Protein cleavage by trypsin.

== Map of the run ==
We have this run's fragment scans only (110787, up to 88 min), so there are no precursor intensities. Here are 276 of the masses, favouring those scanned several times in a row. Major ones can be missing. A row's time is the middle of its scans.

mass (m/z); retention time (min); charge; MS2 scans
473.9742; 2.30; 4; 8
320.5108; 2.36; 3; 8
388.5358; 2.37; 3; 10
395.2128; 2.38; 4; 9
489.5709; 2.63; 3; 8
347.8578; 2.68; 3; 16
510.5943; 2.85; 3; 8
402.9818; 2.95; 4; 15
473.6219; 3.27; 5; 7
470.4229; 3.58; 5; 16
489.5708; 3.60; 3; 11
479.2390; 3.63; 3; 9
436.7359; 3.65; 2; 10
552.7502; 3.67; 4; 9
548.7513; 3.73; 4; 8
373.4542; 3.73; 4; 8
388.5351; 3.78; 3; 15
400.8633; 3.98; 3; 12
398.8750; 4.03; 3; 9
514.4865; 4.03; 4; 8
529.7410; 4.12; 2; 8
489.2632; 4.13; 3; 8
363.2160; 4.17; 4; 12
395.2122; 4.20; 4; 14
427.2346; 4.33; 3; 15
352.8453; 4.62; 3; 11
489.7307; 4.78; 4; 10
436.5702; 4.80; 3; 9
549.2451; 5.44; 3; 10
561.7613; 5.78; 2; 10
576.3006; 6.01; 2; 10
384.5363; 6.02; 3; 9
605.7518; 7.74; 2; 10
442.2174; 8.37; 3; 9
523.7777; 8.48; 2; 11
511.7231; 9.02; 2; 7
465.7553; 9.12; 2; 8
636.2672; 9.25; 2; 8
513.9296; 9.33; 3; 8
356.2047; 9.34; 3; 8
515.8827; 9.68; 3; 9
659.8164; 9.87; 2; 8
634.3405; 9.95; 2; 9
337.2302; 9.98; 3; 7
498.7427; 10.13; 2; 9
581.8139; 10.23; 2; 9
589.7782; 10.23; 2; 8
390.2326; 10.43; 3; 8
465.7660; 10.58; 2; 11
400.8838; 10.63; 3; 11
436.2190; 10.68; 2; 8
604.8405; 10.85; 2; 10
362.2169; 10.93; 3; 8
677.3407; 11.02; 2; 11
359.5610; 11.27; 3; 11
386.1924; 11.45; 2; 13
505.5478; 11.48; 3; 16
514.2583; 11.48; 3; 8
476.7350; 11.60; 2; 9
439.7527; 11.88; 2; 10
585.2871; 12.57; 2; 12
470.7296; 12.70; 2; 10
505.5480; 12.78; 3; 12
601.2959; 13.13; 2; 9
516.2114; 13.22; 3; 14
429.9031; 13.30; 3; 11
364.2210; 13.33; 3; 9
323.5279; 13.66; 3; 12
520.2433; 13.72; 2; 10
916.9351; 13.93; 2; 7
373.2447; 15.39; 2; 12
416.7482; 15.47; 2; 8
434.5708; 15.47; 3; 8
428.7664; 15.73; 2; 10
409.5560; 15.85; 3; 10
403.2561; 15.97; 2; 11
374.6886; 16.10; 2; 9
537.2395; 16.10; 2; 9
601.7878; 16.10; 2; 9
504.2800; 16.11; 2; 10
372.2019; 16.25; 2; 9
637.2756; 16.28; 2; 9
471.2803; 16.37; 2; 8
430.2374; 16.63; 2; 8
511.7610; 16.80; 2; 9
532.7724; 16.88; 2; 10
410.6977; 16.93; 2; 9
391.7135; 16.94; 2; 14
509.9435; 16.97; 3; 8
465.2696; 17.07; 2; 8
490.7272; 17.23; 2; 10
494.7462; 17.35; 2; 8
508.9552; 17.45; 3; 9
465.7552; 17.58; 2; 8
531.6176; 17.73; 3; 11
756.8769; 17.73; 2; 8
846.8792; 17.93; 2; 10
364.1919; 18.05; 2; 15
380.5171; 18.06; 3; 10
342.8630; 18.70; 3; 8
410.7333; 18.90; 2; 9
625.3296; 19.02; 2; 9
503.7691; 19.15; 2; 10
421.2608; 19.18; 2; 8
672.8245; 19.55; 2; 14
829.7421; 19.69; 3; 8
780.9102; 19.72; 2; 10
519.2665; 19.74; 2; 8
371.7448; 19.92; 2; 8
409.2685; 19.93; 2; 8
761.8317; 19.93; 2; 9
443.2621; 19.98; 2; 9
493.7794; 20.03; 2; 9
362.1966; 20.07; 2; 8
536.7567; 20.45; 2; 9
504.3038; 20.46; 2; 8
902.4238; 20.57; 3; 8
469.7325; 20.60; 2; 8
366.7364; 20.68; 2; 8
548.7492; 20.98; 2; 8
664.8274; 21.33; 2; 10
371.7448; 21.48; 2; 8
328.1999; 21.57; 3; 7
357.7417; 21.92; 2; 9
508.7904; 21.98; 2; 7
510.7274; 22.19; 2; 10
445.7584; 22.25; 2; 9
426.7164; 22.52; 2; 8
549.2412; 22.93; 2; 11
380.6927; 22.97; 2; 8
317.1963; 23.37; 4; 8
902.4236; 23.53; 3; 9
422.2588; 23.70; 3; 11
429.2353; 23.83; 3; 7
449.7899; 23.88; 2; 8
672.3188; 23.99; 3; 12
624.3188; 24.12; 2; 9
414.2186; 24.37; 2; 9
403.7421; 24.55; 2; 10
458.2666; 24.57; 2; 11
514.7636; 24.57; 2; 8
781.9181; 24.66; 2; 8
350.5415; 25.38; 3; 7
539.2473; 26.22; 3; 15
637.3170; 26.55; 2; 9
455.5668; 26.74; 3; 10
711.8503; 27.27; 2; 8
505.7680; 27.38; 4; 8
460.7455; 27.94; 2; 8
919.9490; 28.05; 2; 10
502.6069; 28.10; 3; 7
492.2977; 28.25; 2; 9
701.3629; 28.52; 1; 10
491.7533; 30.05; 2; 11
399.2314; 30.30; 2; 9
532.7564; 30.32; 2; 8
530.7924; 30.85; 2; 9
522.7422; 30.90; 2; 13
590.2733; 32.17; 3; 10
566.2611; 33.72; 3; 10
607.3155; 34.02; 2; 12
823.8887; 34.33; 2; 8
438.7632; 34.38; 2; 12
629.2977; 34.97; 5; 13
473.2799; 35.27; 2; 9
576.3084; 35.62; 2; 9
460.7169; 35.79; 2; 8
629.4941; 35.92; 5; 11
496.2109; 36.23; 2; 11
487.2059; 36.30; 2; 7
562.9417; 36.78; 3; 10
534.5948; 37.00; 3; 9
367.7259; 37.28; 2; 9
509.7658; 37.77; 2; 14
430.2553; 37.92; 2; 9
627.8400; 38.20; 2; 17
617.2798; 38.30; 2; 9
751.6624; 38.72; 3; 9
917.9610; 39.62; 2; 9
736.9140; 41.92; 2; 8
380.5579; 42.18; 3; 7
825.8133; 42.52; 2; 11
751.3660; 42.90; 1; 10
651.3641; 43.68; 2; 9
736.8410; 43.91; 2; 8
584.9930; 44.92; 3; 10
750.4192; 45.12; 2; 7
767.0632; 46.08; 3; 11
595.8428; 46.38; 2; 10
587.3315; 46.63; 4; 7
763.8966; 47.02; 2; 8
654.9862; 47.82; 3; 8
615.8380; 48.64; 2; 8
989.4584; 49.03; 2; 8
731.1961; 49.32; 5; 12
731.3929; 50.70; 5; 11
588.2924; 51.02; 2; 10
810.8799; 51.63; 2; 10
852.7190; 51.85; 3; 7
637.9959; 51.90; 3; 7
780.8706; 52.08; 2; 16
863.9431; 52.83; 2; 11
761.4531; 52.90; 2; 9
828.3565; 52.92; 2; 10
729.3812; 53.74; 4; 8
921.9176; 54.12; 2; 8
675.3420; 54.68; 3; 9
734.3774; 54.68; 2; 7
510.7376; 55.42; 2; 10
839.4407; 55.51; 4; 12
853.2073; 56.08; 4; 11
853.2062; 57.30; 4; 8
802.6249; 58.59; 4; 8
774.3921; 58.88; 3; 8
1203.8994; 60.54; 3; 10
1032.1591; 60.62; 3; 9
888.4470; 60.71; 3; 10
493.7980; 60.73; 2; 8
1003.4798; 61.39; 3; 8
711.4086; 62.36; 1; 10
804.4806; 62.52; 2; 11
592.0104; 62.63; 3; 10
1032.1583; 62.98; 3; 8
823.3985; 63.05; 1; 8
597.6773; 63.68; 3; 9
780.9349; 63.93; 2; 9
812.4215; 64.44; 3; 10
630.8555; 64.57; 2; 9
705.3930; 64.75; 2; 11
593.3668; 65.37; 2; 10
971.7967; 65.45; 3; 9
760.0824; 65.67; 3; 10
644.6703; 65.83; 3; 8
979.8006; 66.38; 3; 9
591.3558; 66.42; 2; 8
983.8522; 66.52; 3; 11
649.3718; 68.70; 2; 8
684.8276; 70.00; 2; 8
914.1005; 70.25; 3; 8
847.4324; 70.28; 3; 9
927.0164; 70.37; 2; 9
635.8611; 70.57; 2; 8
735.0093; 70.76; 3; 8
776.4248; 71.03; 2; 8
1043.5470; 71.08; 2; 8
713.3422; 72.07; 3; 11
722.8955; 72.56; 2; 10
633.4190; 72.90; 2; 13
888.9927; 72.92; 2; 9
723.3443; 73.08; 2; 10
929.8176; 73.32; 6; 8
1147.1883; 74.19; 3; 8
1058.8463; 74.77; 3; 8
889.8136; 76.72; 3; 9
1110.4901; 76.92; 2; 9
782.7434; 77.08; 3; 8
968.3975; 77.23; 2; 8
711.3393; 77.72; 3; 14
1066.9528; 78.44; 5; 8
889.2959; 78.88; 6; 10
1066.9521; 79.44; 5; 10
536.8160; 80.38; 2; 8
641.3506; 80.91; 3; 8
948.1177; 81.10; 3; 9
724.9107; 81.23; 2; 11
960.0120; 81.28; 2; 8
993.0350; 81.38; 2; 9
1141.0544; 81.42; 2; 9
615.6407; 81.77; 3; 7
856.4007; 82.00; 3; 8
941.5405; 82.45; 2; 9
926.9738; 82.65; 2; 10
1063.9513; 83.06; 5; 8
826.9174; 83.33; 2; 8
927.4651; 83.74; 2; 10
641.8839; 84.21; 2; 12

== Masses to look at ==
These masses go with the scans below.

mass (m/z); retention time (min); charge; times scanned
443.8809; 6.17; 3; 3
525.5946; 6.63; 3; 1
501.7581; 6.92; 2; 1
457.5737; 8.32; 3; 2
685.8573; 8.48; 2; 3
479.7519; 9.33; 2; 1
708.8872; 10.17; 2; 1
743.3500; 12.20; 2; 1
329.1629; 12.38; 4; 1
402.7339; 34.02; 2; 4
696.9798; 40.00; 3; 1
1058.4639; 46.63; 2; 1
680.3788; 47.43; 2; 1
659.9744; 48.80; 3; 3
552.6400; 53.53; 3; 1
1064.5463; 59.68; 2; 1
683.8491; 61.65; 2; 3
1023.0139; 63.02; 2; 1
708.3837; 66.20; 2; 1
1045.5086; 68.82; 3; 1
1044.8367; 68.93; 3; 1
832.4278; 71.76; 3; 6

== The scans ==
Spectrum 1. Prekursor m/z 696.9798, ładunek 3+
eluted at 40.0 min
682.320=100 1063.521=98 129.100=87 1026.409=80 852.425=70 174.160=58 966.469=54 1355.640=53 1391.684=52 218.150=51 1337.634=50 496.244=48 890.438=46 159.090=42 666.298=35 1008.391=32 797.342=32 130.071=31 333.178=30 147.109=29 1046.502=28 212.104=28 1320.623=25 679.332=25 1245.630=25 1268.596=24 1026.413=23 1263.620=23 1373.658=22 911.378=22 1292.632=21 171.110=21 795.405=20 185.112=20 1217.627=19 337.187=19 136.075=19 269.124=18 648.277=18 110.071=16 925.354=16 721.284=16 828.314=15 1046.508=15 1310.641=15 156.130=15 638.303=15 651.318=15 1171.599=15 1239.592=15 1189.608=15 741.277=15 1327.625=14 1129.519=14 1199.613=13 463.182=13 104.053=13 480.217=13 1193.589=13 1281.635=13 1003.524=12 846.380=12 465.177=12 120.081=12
Match: TPSHGWMNDPNGLWYDAK [confident, 99%]
Peaks accounted for: 218.15 -> y2; 333.18 -> y3; 496.24 -> y4; 682.32 -> y5; 795.41 -> y6; 852.43 -> y7; 966.47 -> y8; 1063.52 -> y9; 212.10 -> b4²⁺; 480.22 -> b5; 666.30 -> b6; 797.34 -> b7; 911.38 -> b8; 1026.41 -> b9; 1046.50 -> y9-NH3; 1008.39 -> b9-H2O; 171.11 -> a2; 638.30 -> a6; 269.12 -> PNG internal; 465.18 -> WYD internal; 104.05 -> M immonium; 110.07 -> H immonium; 136.08 -> Y immonium; 159.09 -> W immonium

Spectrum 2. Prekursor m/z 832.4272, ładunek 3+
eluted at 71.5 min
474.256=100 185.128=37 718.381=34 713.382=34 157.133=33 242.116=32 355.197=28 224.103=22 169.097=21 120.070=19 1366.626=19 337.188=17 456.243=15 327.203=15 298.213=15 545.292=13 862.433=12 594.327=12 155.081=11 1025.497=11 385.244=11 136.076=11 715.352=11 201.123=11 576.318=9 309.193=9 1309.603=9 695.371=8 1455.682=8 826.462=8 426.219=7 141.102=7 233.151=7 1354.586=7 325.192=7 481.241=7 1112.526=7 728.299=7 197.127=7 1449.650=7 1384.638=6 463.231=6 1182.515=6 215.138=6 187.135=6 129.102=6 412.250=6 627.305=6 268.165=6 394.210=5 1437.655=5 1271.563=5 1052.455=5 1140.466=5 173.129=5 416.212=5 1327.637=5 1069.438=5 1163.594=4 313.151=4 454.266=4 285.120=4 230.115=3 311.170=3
Match: AIISGSADFYSNTGALTLPAAPGSLT [confident, 99%]
Peaks accounted for: 233.15 -> y2; 474.26 -> y5; 545.29 -> y6; 713.38 -> y8; 826.46 -> y9; 185.13 -> b2; 298.21 -> b3; 385.24 -> b4; 715.35 -> b8; 862.43 -> b9; 1025.50 -> b10; 1112.53 -> b11; 1384.64 -> b14; 1455.68 -> b15; 215.14 -> y2-H2O; 456.24 -> y5-H2O; 695.37 -> y8-H2O; 1309.60 -> b13-H2O; 1366.63 -> b14-H2O; 1437.66 -> b15-H2O; 157.13 -> a2; 141.10 -> PA-CO internal; 155.08 -> PG internal; 169.10 -> PA internal; 173.13 -> IS-CO internal; 201.12 -> IS internal; 230.12 -> TGA internal; 313.15 -> APGS internal; 337.19 -> PAAP internal; 355.20 -> PGSL internal; 394.21 -> PAAPG internal; 481.24 -> PAAPGS internal; 136.08 -> Y immonium

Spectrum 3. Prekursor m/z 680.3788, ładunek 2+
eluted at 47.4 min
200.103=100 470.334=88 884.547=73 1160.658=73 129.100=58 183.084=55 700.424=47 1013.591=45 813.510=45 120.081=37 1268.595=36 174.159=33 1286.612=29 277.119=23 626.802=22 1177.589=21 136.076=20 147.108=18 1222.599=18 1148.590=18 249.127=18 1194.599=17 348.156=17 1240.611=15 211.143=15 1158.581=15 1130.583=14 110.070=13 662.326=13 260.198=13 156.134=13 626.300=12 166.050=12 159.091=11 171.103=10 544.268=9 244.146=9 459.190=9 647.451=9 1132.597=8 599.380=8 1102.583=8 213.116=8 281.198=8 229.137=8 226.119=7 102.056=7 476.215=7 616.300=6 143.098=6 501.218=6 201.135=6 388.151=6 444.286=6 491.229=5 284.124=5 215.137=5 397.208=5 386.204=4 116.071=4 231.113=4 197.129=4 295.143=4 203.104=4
Match: AQFEALTEPLIK [confident, 99%]
Peaks accounted for: 260.20 -> y2; 470.33 -> y4; 599.38 -> y5; 700.42 -> y6; 813.51 -> y7; 884.55 -> y8; 1013.59 -> y9; 1160.66 -> y10; 200.10 -> b2; 476.22 -> b4; 459.19 -> b4-NH3; 211.14 -> PL internal; 277.12 -> FE internal; 348.16 -> FEA internal; 102.06 -> E immonium; 120.08 -> F immonium

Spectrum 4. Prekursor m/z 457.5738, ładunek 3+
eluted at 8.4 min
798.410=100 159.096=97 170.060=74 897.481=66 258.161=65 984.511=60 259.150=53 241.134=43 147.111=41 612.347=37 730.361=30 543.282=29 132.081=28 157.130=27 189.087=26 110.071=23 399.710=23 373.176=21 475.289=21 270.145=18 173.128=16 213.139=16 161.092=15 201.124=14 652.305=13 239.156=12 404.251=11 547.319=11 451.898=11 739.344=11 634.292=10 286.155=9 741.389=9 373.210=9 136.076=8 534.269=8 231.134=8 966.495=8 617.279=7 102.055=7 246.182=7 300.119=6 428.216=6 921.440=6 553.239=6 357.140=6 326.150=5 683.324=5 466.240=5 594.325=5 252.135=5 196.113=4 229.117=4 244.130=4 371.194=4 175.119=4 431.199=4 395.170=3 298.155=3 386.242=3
Match: WVTSVGEHAGTVK [confident, 99%]
Peaks accounted for: 147.11 -> y1; 246.18 -> y2; 404.25 -> y4; 475.29 -> y5; 612.35 -> y6; 741.39 -> y7; 371.19 -> y7²⁺; 798.41 -> y8; 399.71 -> y8²⁺; 897.48 -> y9; 984.51 -> y10; 543.28 -> y11²⁺; 286.16 -> b2; 386.24 -> y4-H2O; 966.50 -> y10-H2O; 258.16 -> a2; 451.90 -> precursor-NH3³⁺; 161.09 -> TS-CO internal; 173.13 -> VT-CO internal; 189.09 -> TS internal; 201.12 -> VT internal; 244.13 -> SVG internal; 395.17 -> GEHA internal; 102.06 -> E immonium; 110.07 -> H immonium

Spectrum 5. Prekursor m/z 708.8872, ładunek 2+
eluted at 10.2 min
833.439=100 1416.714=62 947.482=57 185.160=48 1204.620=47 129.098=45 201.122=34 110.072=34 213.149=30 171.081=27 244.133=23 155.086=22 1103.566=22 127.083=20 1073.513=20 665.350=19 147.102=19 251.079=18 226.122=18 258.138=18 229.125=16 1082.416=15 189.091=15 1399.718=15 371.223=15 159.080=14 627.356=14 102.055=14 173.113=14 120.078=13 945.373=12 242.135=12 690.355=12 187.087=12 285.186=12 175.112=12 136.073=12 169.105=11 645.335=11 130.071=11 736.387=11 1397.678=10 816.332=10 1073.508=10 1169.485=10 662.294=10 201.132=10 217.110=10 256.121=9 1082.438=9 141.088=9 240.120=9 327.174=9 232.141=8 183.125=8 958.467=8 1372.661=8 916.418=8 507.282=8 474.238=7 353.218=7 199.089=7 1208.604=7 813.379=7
Match: IVTGVNPASATSTAK [confident, 99%]
Peaks accounted for: 507.28 -> y5; 665.35 -> y7; 736.39 -> y8; 833.44 -> y9; 947.48 -> y10; 474.24 -> y10²⁺; 1103.57 -> y12; 1204.62 -> y13; 201.12 -> y2-NH3; 353.22 -> b4-H2O

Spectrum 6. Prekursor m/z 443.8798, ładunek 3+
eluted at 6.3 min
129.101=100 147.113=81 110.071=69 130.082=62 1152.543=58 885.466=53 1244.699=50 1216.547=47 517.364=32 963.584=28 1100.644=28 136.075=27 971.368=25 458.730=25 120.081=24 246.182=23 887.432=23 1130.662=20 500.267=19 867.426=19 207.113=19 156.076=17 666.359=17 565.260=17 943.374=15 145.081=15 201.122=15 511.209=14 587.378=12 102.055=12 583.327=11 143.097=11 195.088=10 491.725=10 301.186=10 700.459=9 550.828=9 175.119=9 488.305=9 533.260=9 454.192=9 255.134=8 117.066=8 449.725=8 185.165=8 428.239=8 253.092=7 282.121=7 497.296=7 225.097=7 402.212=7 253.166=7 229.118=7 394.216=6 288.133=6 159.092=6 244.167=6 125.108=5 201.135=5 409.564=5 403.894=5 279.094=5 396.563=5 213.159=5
Match: LSFDHM(ox)AEHVK [confident, 99%]
Peaks accounted for: 147.11 -> y1; 246.18 -> y2; 583.33 -> y5; 867.43 -> y7; 491.73 -> y8²⁺; 565.26 -> y9²⁺; 1216.55 -> y10; 201.12 -> b2; 666.36 -> y6-CH4SO; 533.26 -> y9-CH4SO²⁺; 1152.54 -> y10-CH4SO; 102.06 -> E immonium; 110.07 -> H immonium; 120.08 -> F immonium

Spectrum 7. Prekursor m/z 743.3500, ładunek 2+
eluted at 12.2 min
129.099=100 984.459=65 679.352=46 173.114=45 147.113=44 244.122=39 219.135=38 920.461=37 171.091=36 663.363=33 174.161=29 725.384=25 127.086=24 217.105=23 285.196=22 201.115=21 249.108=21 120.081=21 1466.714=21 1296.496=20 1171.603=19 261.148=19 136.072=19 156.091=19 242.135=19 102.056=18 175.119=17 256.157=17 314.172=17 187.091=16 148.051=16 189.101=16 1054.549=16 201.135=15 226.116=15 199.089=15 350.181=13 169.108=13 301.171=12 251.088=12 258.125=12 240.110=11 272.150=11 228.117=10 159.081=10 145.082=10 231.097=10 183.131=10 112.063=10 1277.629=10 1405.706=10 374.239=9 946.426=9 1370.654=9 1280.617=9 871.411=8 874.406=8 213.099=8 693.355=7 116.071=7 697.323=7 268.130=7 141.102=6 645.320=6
Match: unidentified

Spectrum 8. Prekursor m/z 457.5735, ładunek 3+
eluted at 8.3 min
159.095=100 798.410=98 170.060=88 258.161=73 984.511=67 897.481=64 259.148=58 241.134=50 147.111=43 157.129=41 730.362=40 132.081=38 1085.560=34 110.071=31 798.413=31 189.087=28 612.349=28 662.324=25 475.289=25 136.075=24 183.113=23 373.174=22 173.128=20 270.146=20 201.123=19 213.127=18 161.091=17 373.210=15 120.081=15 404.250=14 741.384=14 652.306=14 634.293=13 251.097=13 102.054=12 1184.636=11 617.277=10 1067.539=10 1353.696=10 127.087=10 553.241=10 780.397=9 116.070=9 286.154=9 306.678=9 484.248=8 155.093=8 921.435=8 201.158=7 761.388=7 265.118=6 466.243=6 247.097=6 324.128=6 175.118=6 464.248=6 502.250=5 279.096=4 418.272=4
Same precursor as scan 4 and at about the same time. Shared peaks include scan 4's y1, y4, y5, y6, y7, y8, y9 and y10.
Match: WVTSVGEHAGTVK [confident, 99%]
Peaks accounted for: 147.11 -> y1; 404.25 -> y4; 475.29 -> y5; 612.35 -> y6; 306.68 -> y6²⁺; 741.38 -> y7; 798.41 -> y8; 897.48 -> y9; 984.51 -> y10; 1085.56 -> y11; 1184.64 -> y12; 286.15 -> b2; 780.40 -> y8-H2O; 484.25 -> y10-NH3²⁺; 1067.54 -> y11-H2O; 258.16 -> a2; 161.09 -> TS-CO internal; 173.13 -> VT-CO internal; 183.11 -> VT-H2O internal; 189.09 -> TS internal; 201.12 -> VT internal; 324.13 -> GEH internal; 373.17 -> SVGE internal; 102.05 -> E immonium; 110.07 -> H immonium; 159.10 -> W immonium

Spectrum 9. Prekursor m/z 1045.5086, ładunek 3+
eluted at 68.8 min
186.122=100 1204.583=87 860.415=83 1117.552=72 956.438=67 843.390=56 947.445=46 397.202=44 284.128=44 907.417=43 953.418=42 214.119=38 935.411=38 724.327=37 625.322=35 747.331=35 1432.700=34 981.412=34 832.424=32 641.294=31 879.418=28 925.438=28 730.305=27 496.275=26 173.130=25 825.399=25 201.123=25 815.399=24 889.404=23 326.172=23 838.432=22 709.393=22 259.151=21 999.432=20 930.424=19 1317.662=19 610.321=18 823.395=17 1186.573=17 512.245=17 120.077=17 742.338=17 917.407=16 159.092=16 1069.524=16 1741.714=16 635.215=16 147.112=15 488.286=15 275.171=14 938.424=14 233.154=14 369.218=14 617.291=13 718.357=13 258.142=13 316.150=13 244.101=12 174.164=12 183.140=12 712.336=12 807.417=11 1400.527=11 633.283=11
Match: IFENENIPIDWETVDISGLDNTENVQK isolated at M+2 [fairly confident, 90%]
Peaks accounted for: 147.11 -> y1; 275.17 -> y2; 488.29 -> y4; 832.42 -> y7; 947.45 -> y8; 1117.55 -> y10; 1204.58 -> y11; 1317.66 -> y12; 1432.70 -> y13; 633.28 -> b5; 747.33 -> b6; 860.42 -> b7; 258.14 -> y2-NH3; 815.40 -> y7-NH3; 930.42 -> y8-NH3; 1186.57 -> y11-H2O; 730.31 -> b6-NH3; 843.39 -> b7-NH3; 316.15 -> TVD internal; 326.17 -> PID internal; 641.29 -> PIDWE internal; 742.34 -> PIDWET internal; 159.09 -> W immonium

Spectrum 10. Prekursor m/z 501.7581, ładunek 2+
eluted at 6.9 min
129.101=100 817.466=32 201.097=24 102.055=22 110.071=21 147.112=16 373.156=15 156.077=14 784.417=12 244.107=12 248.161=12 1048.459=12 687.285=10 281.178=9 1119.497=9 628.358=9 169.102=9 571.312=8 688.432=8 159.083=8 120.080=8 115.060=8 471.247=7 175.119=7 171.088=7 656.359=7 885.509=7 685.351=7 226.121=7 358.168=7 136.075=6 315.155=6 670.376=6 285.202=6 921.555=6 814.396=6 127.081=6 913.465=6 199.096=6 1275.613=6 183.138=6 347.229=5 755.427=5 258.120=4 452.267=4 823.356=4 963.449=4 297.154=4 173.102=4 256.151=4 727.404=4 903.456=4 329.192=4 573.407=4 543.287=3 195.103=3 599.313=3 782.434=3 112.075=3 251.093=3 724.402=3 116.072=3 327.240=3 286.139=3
Match: VKVDEVGGEA [fairly confident, 90%]
Peaks accounted for: 903.46 -> y9; 327.24 -> b3; 571.31 -> b5; 670.38 -> b6; 727.40 -> b7; 784.42 -> b8; 913.47 -> b9; 102.06 -> E immonium

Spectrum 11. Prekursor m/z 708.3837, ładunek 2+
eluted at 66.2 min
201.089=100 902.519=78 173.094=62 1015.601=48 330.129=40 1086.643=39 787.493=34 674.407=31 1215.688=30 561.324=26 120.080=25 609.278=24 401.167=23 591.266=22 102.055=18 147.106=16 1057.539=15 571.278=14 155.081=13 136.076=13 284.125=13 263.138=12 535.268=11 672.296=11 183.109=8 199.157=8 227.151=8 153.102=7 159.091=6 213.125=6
Match: AEEALDLIVDSIK [confident, 99%]
Peaks accounted for: 561.32 -> y5; 674.41 -> y6; 787.49 -> y7; 902.52 -> y8; 1015.60 -> y9; 1086.64 -> y10; 1215.69 -> y11; 201.09 -> b2; 330.13 -> b3; 401.17 -> b4; 173.09 -> a2; 102.06 -> E immonium

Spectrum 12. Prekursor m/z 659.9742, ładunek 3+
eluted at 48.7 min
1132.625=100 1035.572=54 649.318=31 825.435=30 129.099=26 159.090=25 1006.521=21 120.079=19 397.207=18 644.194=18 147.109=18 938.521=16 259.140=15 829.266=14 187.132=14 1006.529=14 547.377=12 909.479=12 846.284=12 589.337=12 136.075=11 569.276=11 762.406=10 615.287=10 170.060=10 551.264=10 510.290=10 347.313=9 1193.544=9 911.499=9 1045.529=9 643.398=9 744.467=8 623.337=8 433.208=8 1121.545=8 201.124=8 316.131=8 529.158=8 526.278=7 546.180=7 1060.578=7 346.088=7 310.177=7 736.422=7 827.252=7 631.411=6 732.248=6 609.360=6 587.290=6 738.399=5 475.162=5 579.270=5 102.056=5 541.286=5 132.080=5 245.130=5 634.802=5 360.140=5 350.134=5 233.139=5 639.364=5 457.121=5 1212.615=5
Match: WEDDDANPPLSEVISYK [confident, 99%]
Peaks accounted for: 310.18 -> y2; 397.21 -> y3; 510.29 -> y4; 609.36 -> y5; 738.40 -> y6; 825.44 -> y7; 938.52 -> y8; 1035.57 -> y9; 1132.63 -> y10; 316.13 -> b2; 546.18 -> b4; 732.25 -> b6; 846.28 -> b7; 829.27 -> b7-NH3; 201.12 -> LS internal; 346.09 -> DDD internal; 623.34 -> PPLSEV internal; 102.06 -> E immonium; 136.08 -> Y immonium; 159.09 -> W immonium

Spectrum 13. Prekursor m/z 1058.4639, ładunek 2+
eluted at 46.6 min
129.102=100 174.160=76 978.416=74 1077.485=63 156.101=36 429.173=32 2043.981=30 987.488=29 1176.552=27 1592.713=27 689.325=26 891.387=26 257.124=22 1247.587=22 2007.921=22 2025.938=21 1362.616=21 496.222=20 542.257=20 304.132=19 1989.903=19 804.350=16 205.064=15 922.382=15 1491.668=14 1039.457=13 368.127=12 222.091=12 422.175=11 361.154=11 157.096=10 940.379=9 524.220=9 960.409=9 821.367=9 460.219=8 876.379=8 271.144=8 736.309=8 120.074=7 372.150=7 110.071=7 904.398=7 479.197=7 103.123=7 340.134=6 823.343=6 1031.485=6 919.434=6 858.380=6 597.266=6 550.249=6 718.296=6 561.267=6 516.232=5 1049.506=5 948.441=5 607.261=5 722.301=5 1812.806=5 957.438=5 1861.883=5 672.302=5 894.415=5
Match: GVM(ox)GYTEDAVVSSDFLGDTH [confident, 99%]
Peaks accounted for: 257.12 -> y2; 372.15 -> y3; 429.17 -> y4; 542.26 -> y5; 689.33 -> y6; 804.35 -> y7; 891.39 -> y8; 978.42 -> y9; 1077.49 -> y10; 1176.55 -> y11; 1247.59 -> y12; 1362.62 -> y13; 1491.67 -> y14; 1592.71 -> y15; 1812.81 -> y17; 157.10 -> b2; 304.13 -> b3; 361.15 -> b4; 524.22 -> b5; 940.38 -> b9; 1039.46 -> b10; 960.41 -> y9-H2O; 460.22 -> b5-CH4SO; 561.27 -> b6-CH4SO; 607.26 -> b6-H2O; 736.31 -> b7-H2O; 876.38 -> b9-CH4SO; 129.10 -> a2; 496.22 -> a5; 205.06 -> M(ox)G internal; 368.13 -> M(ox)GY internal; 110.07 -> H immonium

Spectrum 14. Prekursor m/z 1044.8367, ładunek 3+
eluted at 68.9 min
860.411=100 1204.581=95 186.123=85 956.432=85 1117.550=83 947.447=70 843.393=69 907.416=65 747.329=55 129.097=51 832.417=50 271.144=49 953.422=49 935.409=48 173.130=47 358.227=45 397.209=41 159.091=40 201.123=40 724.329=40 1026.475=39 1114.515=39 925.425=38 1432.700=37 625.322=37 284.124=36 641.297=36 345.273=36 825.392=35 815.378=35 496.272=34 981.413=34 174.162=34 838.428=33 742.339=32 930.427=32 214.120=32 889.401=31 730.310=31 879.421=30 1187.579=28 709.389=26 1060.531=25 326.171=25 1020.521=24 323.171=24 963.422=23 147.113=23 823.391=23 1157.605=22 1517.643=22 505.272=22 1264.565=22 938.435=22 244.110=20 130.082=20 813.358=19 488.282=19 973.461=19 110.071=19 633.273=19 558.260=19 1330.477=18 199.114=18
Match: IFENENIPIDWETVDISGLDNTENVQK [fairly confident, 90%]
Peaks accounted for: 147.11 -> y1; 488.28 -> y4; 832.42 -> y7; 947.45 -> y8; 1060.53 -> y9; 1117.55 -> y10; 1204.58 -> y11; 1432.70 -> y13; 747.33 -> b6; 860.41 -> b7; 815.38 -> y7-NH3; 930.43 -> y8-NH3; 730.31 -> b6-NH3; 843.39 -> b7-NH3; 326.17 -> PID internal; 641.30 -> PIDWE internal; 742.34 -> PIDWET internal; 159.09 -> W immonium

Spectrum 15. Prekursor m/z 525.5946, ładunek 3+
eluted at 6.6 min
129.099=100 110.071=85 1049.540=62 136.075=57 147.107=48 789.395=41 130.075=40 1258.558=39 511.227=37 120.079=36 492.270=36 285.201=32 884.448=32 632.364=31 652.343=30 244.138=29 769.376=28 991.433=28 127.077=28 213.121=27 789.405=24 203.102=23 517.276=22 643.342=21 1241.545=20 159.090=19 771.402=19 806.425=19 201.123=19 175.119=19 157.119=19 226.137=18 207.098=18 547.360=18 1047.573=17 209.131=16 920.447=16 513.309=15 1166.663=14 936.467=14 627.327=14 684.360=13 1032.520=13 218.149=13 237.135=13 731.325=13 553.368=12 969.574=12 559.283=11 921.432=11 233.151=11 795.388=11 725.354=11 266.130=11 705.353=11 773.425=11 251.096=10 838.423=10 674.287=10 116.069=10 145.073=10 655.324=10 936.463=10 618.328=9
Match: RPTHYNTSWDVAK [confident, 99%]
Peaks accounted for: 218.15 -> y2; 618.33 -> y5; 705.35 -> y6; 920.45 -> y8; 492.27 -> b4; 655.32 -> b5; 769.38 -> b6; 1258.56 -> b10; 201.12 -> y2-NH3; 237.14 -> b2-NH3; 1241.55 -> b10-NH3; 110.07 -> H immonium; 136.08 -> Y immonium; 159.09 -> W immonium

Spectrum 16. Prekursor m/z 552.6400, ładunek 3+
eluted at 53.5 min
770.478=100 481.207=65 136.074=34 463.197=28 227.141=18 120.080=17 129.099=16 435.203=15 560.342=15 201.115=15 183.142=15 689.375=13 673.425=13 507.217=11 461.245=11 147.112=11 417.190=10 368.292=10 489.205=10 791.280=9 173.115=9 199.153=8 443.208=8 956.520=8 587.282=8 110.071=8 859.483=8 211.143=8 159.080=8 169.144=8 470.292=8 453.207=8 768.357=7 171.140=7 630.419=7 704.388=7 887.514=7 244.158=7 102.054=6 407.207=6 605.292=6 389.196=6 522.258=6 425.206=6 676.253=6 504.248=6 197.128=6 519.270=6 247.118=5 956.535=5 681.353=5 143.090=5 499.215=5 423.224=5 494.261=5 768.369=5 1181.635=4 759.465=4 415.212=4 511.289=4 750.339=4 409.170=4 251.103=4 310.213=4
Match: YSGTLYTVPLVNSLK isolated at M+1 [confident, 99%]
Peaks accounted for: 147.11 -> y1; 560.34 -> y5; 673.43 -> y6; 770.48 -> y7; 251.10 -> b2; 409.17 -> b4; 522.26 -> b5; 504.25 -> b5-H2O; 768.36 -> b7-H2O; 494.26 -> a5; 310.21 -> VPL internal; 511.29 -> PLVNS internal; 136.07 -> Y immonium

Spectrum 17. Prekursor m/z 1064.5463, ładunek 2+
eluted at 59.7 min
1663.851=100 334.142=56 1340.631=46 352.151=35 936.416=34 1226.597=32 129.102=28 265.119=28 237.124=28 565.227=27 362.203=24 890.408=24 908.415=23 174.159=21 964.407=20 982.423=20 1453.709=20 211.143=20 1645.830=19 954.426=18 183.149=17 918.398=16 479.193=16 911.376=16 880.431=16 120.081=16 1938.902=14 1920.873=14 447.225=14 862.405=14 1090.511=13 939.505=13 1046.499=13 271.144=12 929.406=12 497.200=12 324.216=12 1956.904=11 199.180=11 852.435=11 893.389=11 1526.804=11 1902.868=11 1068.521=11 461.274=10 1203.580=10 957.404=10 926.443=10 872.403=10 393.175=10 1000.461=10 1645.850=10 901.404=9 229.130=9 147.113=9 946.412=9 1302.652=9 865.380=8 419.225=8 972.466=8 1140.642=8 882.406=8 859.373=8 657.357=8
Match: TYSLPLLNGTESYDLVTNK [confident, 99%]
Peaks accounted for: 147.11 -> y1; 362.20 -> y3; 461.27 -> y4; 1068.52 -> y9; 1226.60 -> y11; 1340.63 -> y12; 1453.71 -> y13; 1663.85 -> y15; 265.12 -> b2; 352.15 -> b3; 129.10 -> y1-H2O; 1645.85 -> y15-H2O; 334.14 -> b3-H2O; 447.23 -> b4-H2O; 657.36 -> b6-H2O; 237.12 -> a2

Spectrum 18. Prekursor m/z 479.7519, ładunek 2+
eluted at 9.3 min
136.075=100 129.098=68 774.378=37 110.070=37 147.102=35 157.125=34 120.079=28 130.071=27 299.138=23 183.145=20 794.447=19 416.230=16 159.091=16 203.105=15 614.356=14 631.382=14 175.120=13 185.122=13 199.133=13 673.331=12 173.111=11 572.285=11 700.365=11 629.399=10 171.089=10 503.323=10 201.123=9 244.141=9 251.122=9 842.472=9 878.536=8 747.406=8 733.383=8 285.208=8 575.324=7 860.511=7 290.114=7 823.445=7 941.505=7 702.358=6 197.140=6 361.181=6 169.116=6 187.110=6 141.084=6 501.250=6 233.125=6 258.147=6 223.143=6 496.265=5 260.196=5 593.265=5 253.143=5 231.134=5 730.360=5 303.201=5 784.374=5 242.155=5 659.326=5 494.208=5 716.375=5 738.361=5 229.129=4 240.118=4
Match: AITTAYYR [confident, 99%]
Peaks accounted for: 175.12 -> y1; 501.25 -> y3; 572.29 -> y4; 673.33 -> y5; 774.38 -> y6; 784.37 -> b7; 136.08 -> Y immonium

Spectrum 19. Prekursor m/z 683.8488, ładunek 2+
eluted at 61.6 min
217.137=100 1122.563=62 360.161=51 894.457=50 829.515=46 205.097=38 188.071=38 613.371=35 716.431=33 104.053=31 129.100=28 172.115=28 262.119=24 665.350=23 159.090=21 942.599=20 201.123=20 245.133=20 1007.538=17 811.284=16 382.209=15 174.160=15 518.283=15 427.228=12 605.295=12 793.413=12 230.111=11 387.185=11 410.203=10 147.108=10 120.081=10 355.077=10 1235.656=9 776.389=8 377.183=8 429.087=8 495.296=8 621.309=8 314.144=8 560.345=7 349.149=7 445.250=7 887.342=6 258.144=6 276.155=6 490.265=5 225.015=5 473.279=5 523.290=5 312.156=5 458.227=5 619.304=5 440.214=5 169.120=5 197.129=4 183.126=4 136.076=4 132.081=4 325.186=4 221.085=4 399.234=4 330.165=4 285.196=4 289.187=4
Match: MLDITQFIEEK [confident, 99%]
Peaks accounted for: 276.16 -> y2; 518.28 -> y4; 665.35 -> y5; 793.41 -> y6; 894.46 -> y7; 1007.54 -> y8; 1122.56 -> y9; 1235.66 -> y10; 245.13 -> b2; 360.16 -> b3; 258.14 -> y2-H2O; 387.19 -> y3-H2O; 776.39 -> y6-NH3; 217.14 -> a2; 312.16 -> DIT-H2O internal; 330.17 -> DIT internal; 377.18 -> TQF internal; 458.23 -> DITQ internal; 490.27 -> ITQF internal; 104.05 -> M immonium; 120.08 -> F immonium

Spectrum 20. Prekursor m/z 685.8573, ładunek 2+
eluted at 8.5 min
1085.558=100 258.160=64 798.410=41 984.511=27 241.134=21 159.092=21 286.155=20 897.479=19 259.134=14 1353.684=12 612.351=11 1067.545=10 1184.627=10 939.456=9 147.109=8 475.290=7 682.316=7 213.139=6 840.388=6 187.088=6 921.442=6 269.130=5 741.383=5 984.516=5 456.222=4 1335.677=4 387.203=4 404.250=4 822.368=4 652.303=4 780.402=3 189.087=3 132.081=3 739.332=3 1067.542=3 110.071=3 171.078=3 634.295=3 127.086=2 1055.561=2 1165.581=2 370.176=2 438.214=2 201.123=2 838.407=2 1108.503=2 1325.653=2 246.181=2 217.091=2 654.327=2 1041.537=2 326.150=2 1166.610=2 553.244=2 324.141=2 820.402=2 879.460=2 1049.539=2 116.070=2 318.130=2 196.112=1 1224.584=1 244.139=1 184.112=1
Same neutral mass as scan 4, in a different charge state and at about the same time. Recurring here: that scan's y2, y4, y5, y6, y7, y8, y9 and y10.
Match: WVTSVGEHAGTVK [confident, 99%]
Peaks accounted for: 246.18 -> y2; 404.25 -> y4; 475.29 -> y5; 612.35 -> y6; 741.38 -> y7; 798.41 -> y8; 897.48 -> y9; 984.51 -> y10; 1085.56 -> y11; 1184.63 -> y12; 286.16 -> b2; 387.20 -> b3; 780.40 -> y8-H2O; 879.46 -> y9-H2O; 1067.55 -> y11-H2O; 1166.61 -> y12-H2O; 456.22 -> b4-H2O; 258.16 -> a2; 171.08 -> TS-H2O internal; 189.09 -> TS internal; 201.12 -> VT internal; 110.07 -> H immonium; 159.09 -> W immonium

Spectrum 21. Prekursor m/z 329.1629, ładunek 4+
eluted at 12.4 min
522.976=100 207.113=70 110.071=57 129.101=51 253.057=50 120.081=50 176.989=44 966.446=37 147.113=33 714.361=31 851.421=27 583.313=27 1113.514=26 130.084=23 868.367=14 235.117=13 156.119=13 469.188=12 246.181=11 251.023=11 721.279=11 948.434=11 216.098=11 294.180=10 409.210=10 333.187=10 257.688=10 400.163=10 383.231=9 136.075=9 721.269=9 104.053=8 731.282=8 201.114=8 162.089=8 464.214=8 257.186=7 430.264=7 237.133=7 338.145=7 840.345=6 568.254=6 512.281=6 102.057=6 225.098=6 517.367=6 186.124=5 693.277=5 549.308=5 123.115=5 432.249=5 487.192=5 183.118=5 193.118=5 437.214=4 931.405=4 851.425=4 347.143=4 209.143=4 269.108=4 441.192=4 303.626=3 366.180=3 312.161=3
Against scan 6, this peptide measures about 16.00 Da lighter. Recurring here: that scan's y1, y2 and y5. Shifted by that mass: scan 6's y7 to 851.42.
Match: LSFDHMAEHVK [confident, 99%]
Peaks accounted for: 147.11 -> y1; 246.18 -> y2; 512.28 -> y4; 583.31 -> y5; 714.36 -> y6; 851.42 -> y7; 966.45 -> y8; 1113.51 -> y9; 931.41 -> b8; 129.10 -> y1-H2O; 130.08 -> y1-NH3; 948.43 -> y8-H2O; 338.15 -> AEH internal; 366.18 -> EHV internal; 400.16 -> FDH internal; 437.21 -> AEHV internal; 469.19 -> HMAE internal; 487.19 -> SFDH internal; 102.06 -> E immonium; 104.05 -> M immonium; 110.07 -> H immonium; 120.08 -> F immonium

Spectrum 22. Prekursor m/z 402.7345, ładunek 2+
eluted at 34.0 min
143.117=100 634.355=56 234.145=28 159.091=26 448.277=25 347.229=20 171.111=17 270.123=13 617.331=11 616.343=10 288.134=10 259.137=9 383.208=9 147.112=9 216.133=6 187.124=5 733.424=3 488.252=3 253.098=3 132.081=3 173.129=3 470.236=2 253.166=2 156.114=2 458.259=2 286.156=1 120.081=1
Match: AVWTLSK [confident, 99%]
Peaks accounted for: 147.11 -> y1; 234.15 -> y2; 347.23 -> y3; 448.28 -> y4; 634.36 -> y5; 733.42 -> y6; 171.11 -> b2; 216.13 -> y2-H2O; 616.34 -> y5-H2O; 617.33 -> y5-NH3; 143.12 -> a2; 270.12 -> WT-H2O internal; 286.16 -> VW internal; 288.13 -> WT internal; 488.25 -> WTLS internal; 159.09 -> W immonium

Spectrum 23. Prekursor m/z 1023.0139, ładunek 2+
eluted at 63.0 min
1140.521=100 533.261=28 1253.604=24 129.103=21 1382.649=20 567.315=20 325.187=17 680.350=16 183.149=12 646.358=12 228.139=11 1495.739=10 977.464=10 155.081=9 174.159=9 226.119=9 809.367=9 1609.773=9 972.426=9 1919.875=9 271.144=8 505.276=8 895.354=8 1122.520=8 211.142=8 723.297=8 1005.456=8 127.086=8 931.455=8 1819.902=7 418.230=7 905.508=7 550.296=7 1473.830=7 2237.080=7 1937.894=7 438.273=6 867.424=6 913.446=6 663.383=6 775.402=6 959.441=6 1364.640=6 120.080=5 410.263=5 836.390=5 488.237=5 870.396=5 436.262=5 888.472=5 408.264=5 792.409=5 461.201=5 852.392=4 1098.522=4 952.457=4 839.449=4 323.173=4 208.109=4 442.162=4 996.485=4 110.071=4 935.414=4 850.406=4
Match: GPAPLNLEIPAYEFDGDKV [confident, 99%]
Peaks accounted for: 418.23 -> y4; 533.26 -> y5; 809.37 -> y7; 972.43 -> y8; 1140.52 -> y10; 1253.60 -> y11; 1382.65 -> y12; 1495.74 -> y13; 1609.77 -> y14; 1819.90 -> y16; 155.08 -> b2; 226.12 -> b3; 323.17 -> b4; 550.30 -> b6; 663.38 -> b7; 905.51 -> b9; 1122.52 -> y10-H2O; 1364.64 -> y12-H2O; 208.11 -> b3-H2O; 646.36 -> b7-NH3; 775.40 -> b8-NH3; 888.47 -> b9-NH3; 127.09 -> a2; 183.15 -> PL-CO internal; 211.14 -> PL internal; 325.19 -> PLN internal; 438.27 -> PLNL internal; 461.20 -> PAYE internal; 567.32 -> PLNLE internal; 723.30 -> PAYEFD internal; 120.08 -> F immonium

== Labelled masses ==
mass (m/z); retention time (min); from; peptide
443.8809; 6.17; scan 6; LSFDHM(ox)AEHVK
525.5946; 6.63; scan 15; RPTHYNTSWDVAK
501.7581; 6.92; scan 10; VKVDEVGGEA
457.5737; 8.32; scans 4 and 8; WVTSVGEHAGTVK
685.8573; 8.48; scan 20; WVTSVGEHAGTVK
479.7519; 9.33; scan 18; AITTAYYR
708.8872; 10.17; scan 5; IVTGVNPASATSTAK
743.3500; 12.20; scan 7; unassigned
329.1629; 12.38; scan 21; LSFDHMAEHVK
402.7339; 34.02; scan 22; AVWTLSK
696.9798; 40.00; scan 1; TPSHGWMNDPNGLWYDAK
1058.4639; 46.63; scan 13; GVM(ox)GYTEDAVVSSDFLGDTH
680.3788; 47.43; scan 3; AQFEALTEPLIK
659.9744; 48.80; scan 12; WEDDDANPPLSEVISYK
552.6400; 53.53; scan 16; YSGTLYTVPLVNSLK isolated at M+1
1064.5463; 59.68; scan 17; TYSLPLLNGTESYDLVTNK
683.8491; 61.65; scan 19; MLDITQFIEEK
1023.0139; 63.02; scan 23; GPAPLNLEIPAYEFDGDKV
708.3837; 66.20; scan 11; AEEALDLIVDSIK
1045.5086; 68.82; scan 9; IFENENIPIDWETVDISGLDNTENVQK isolated at M+2
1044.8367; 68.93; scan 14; IFENENIPIDWETVDISGLDNTENVQK
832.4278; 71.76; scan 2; AIISGSADFYSNTGALTLPAAPGSLT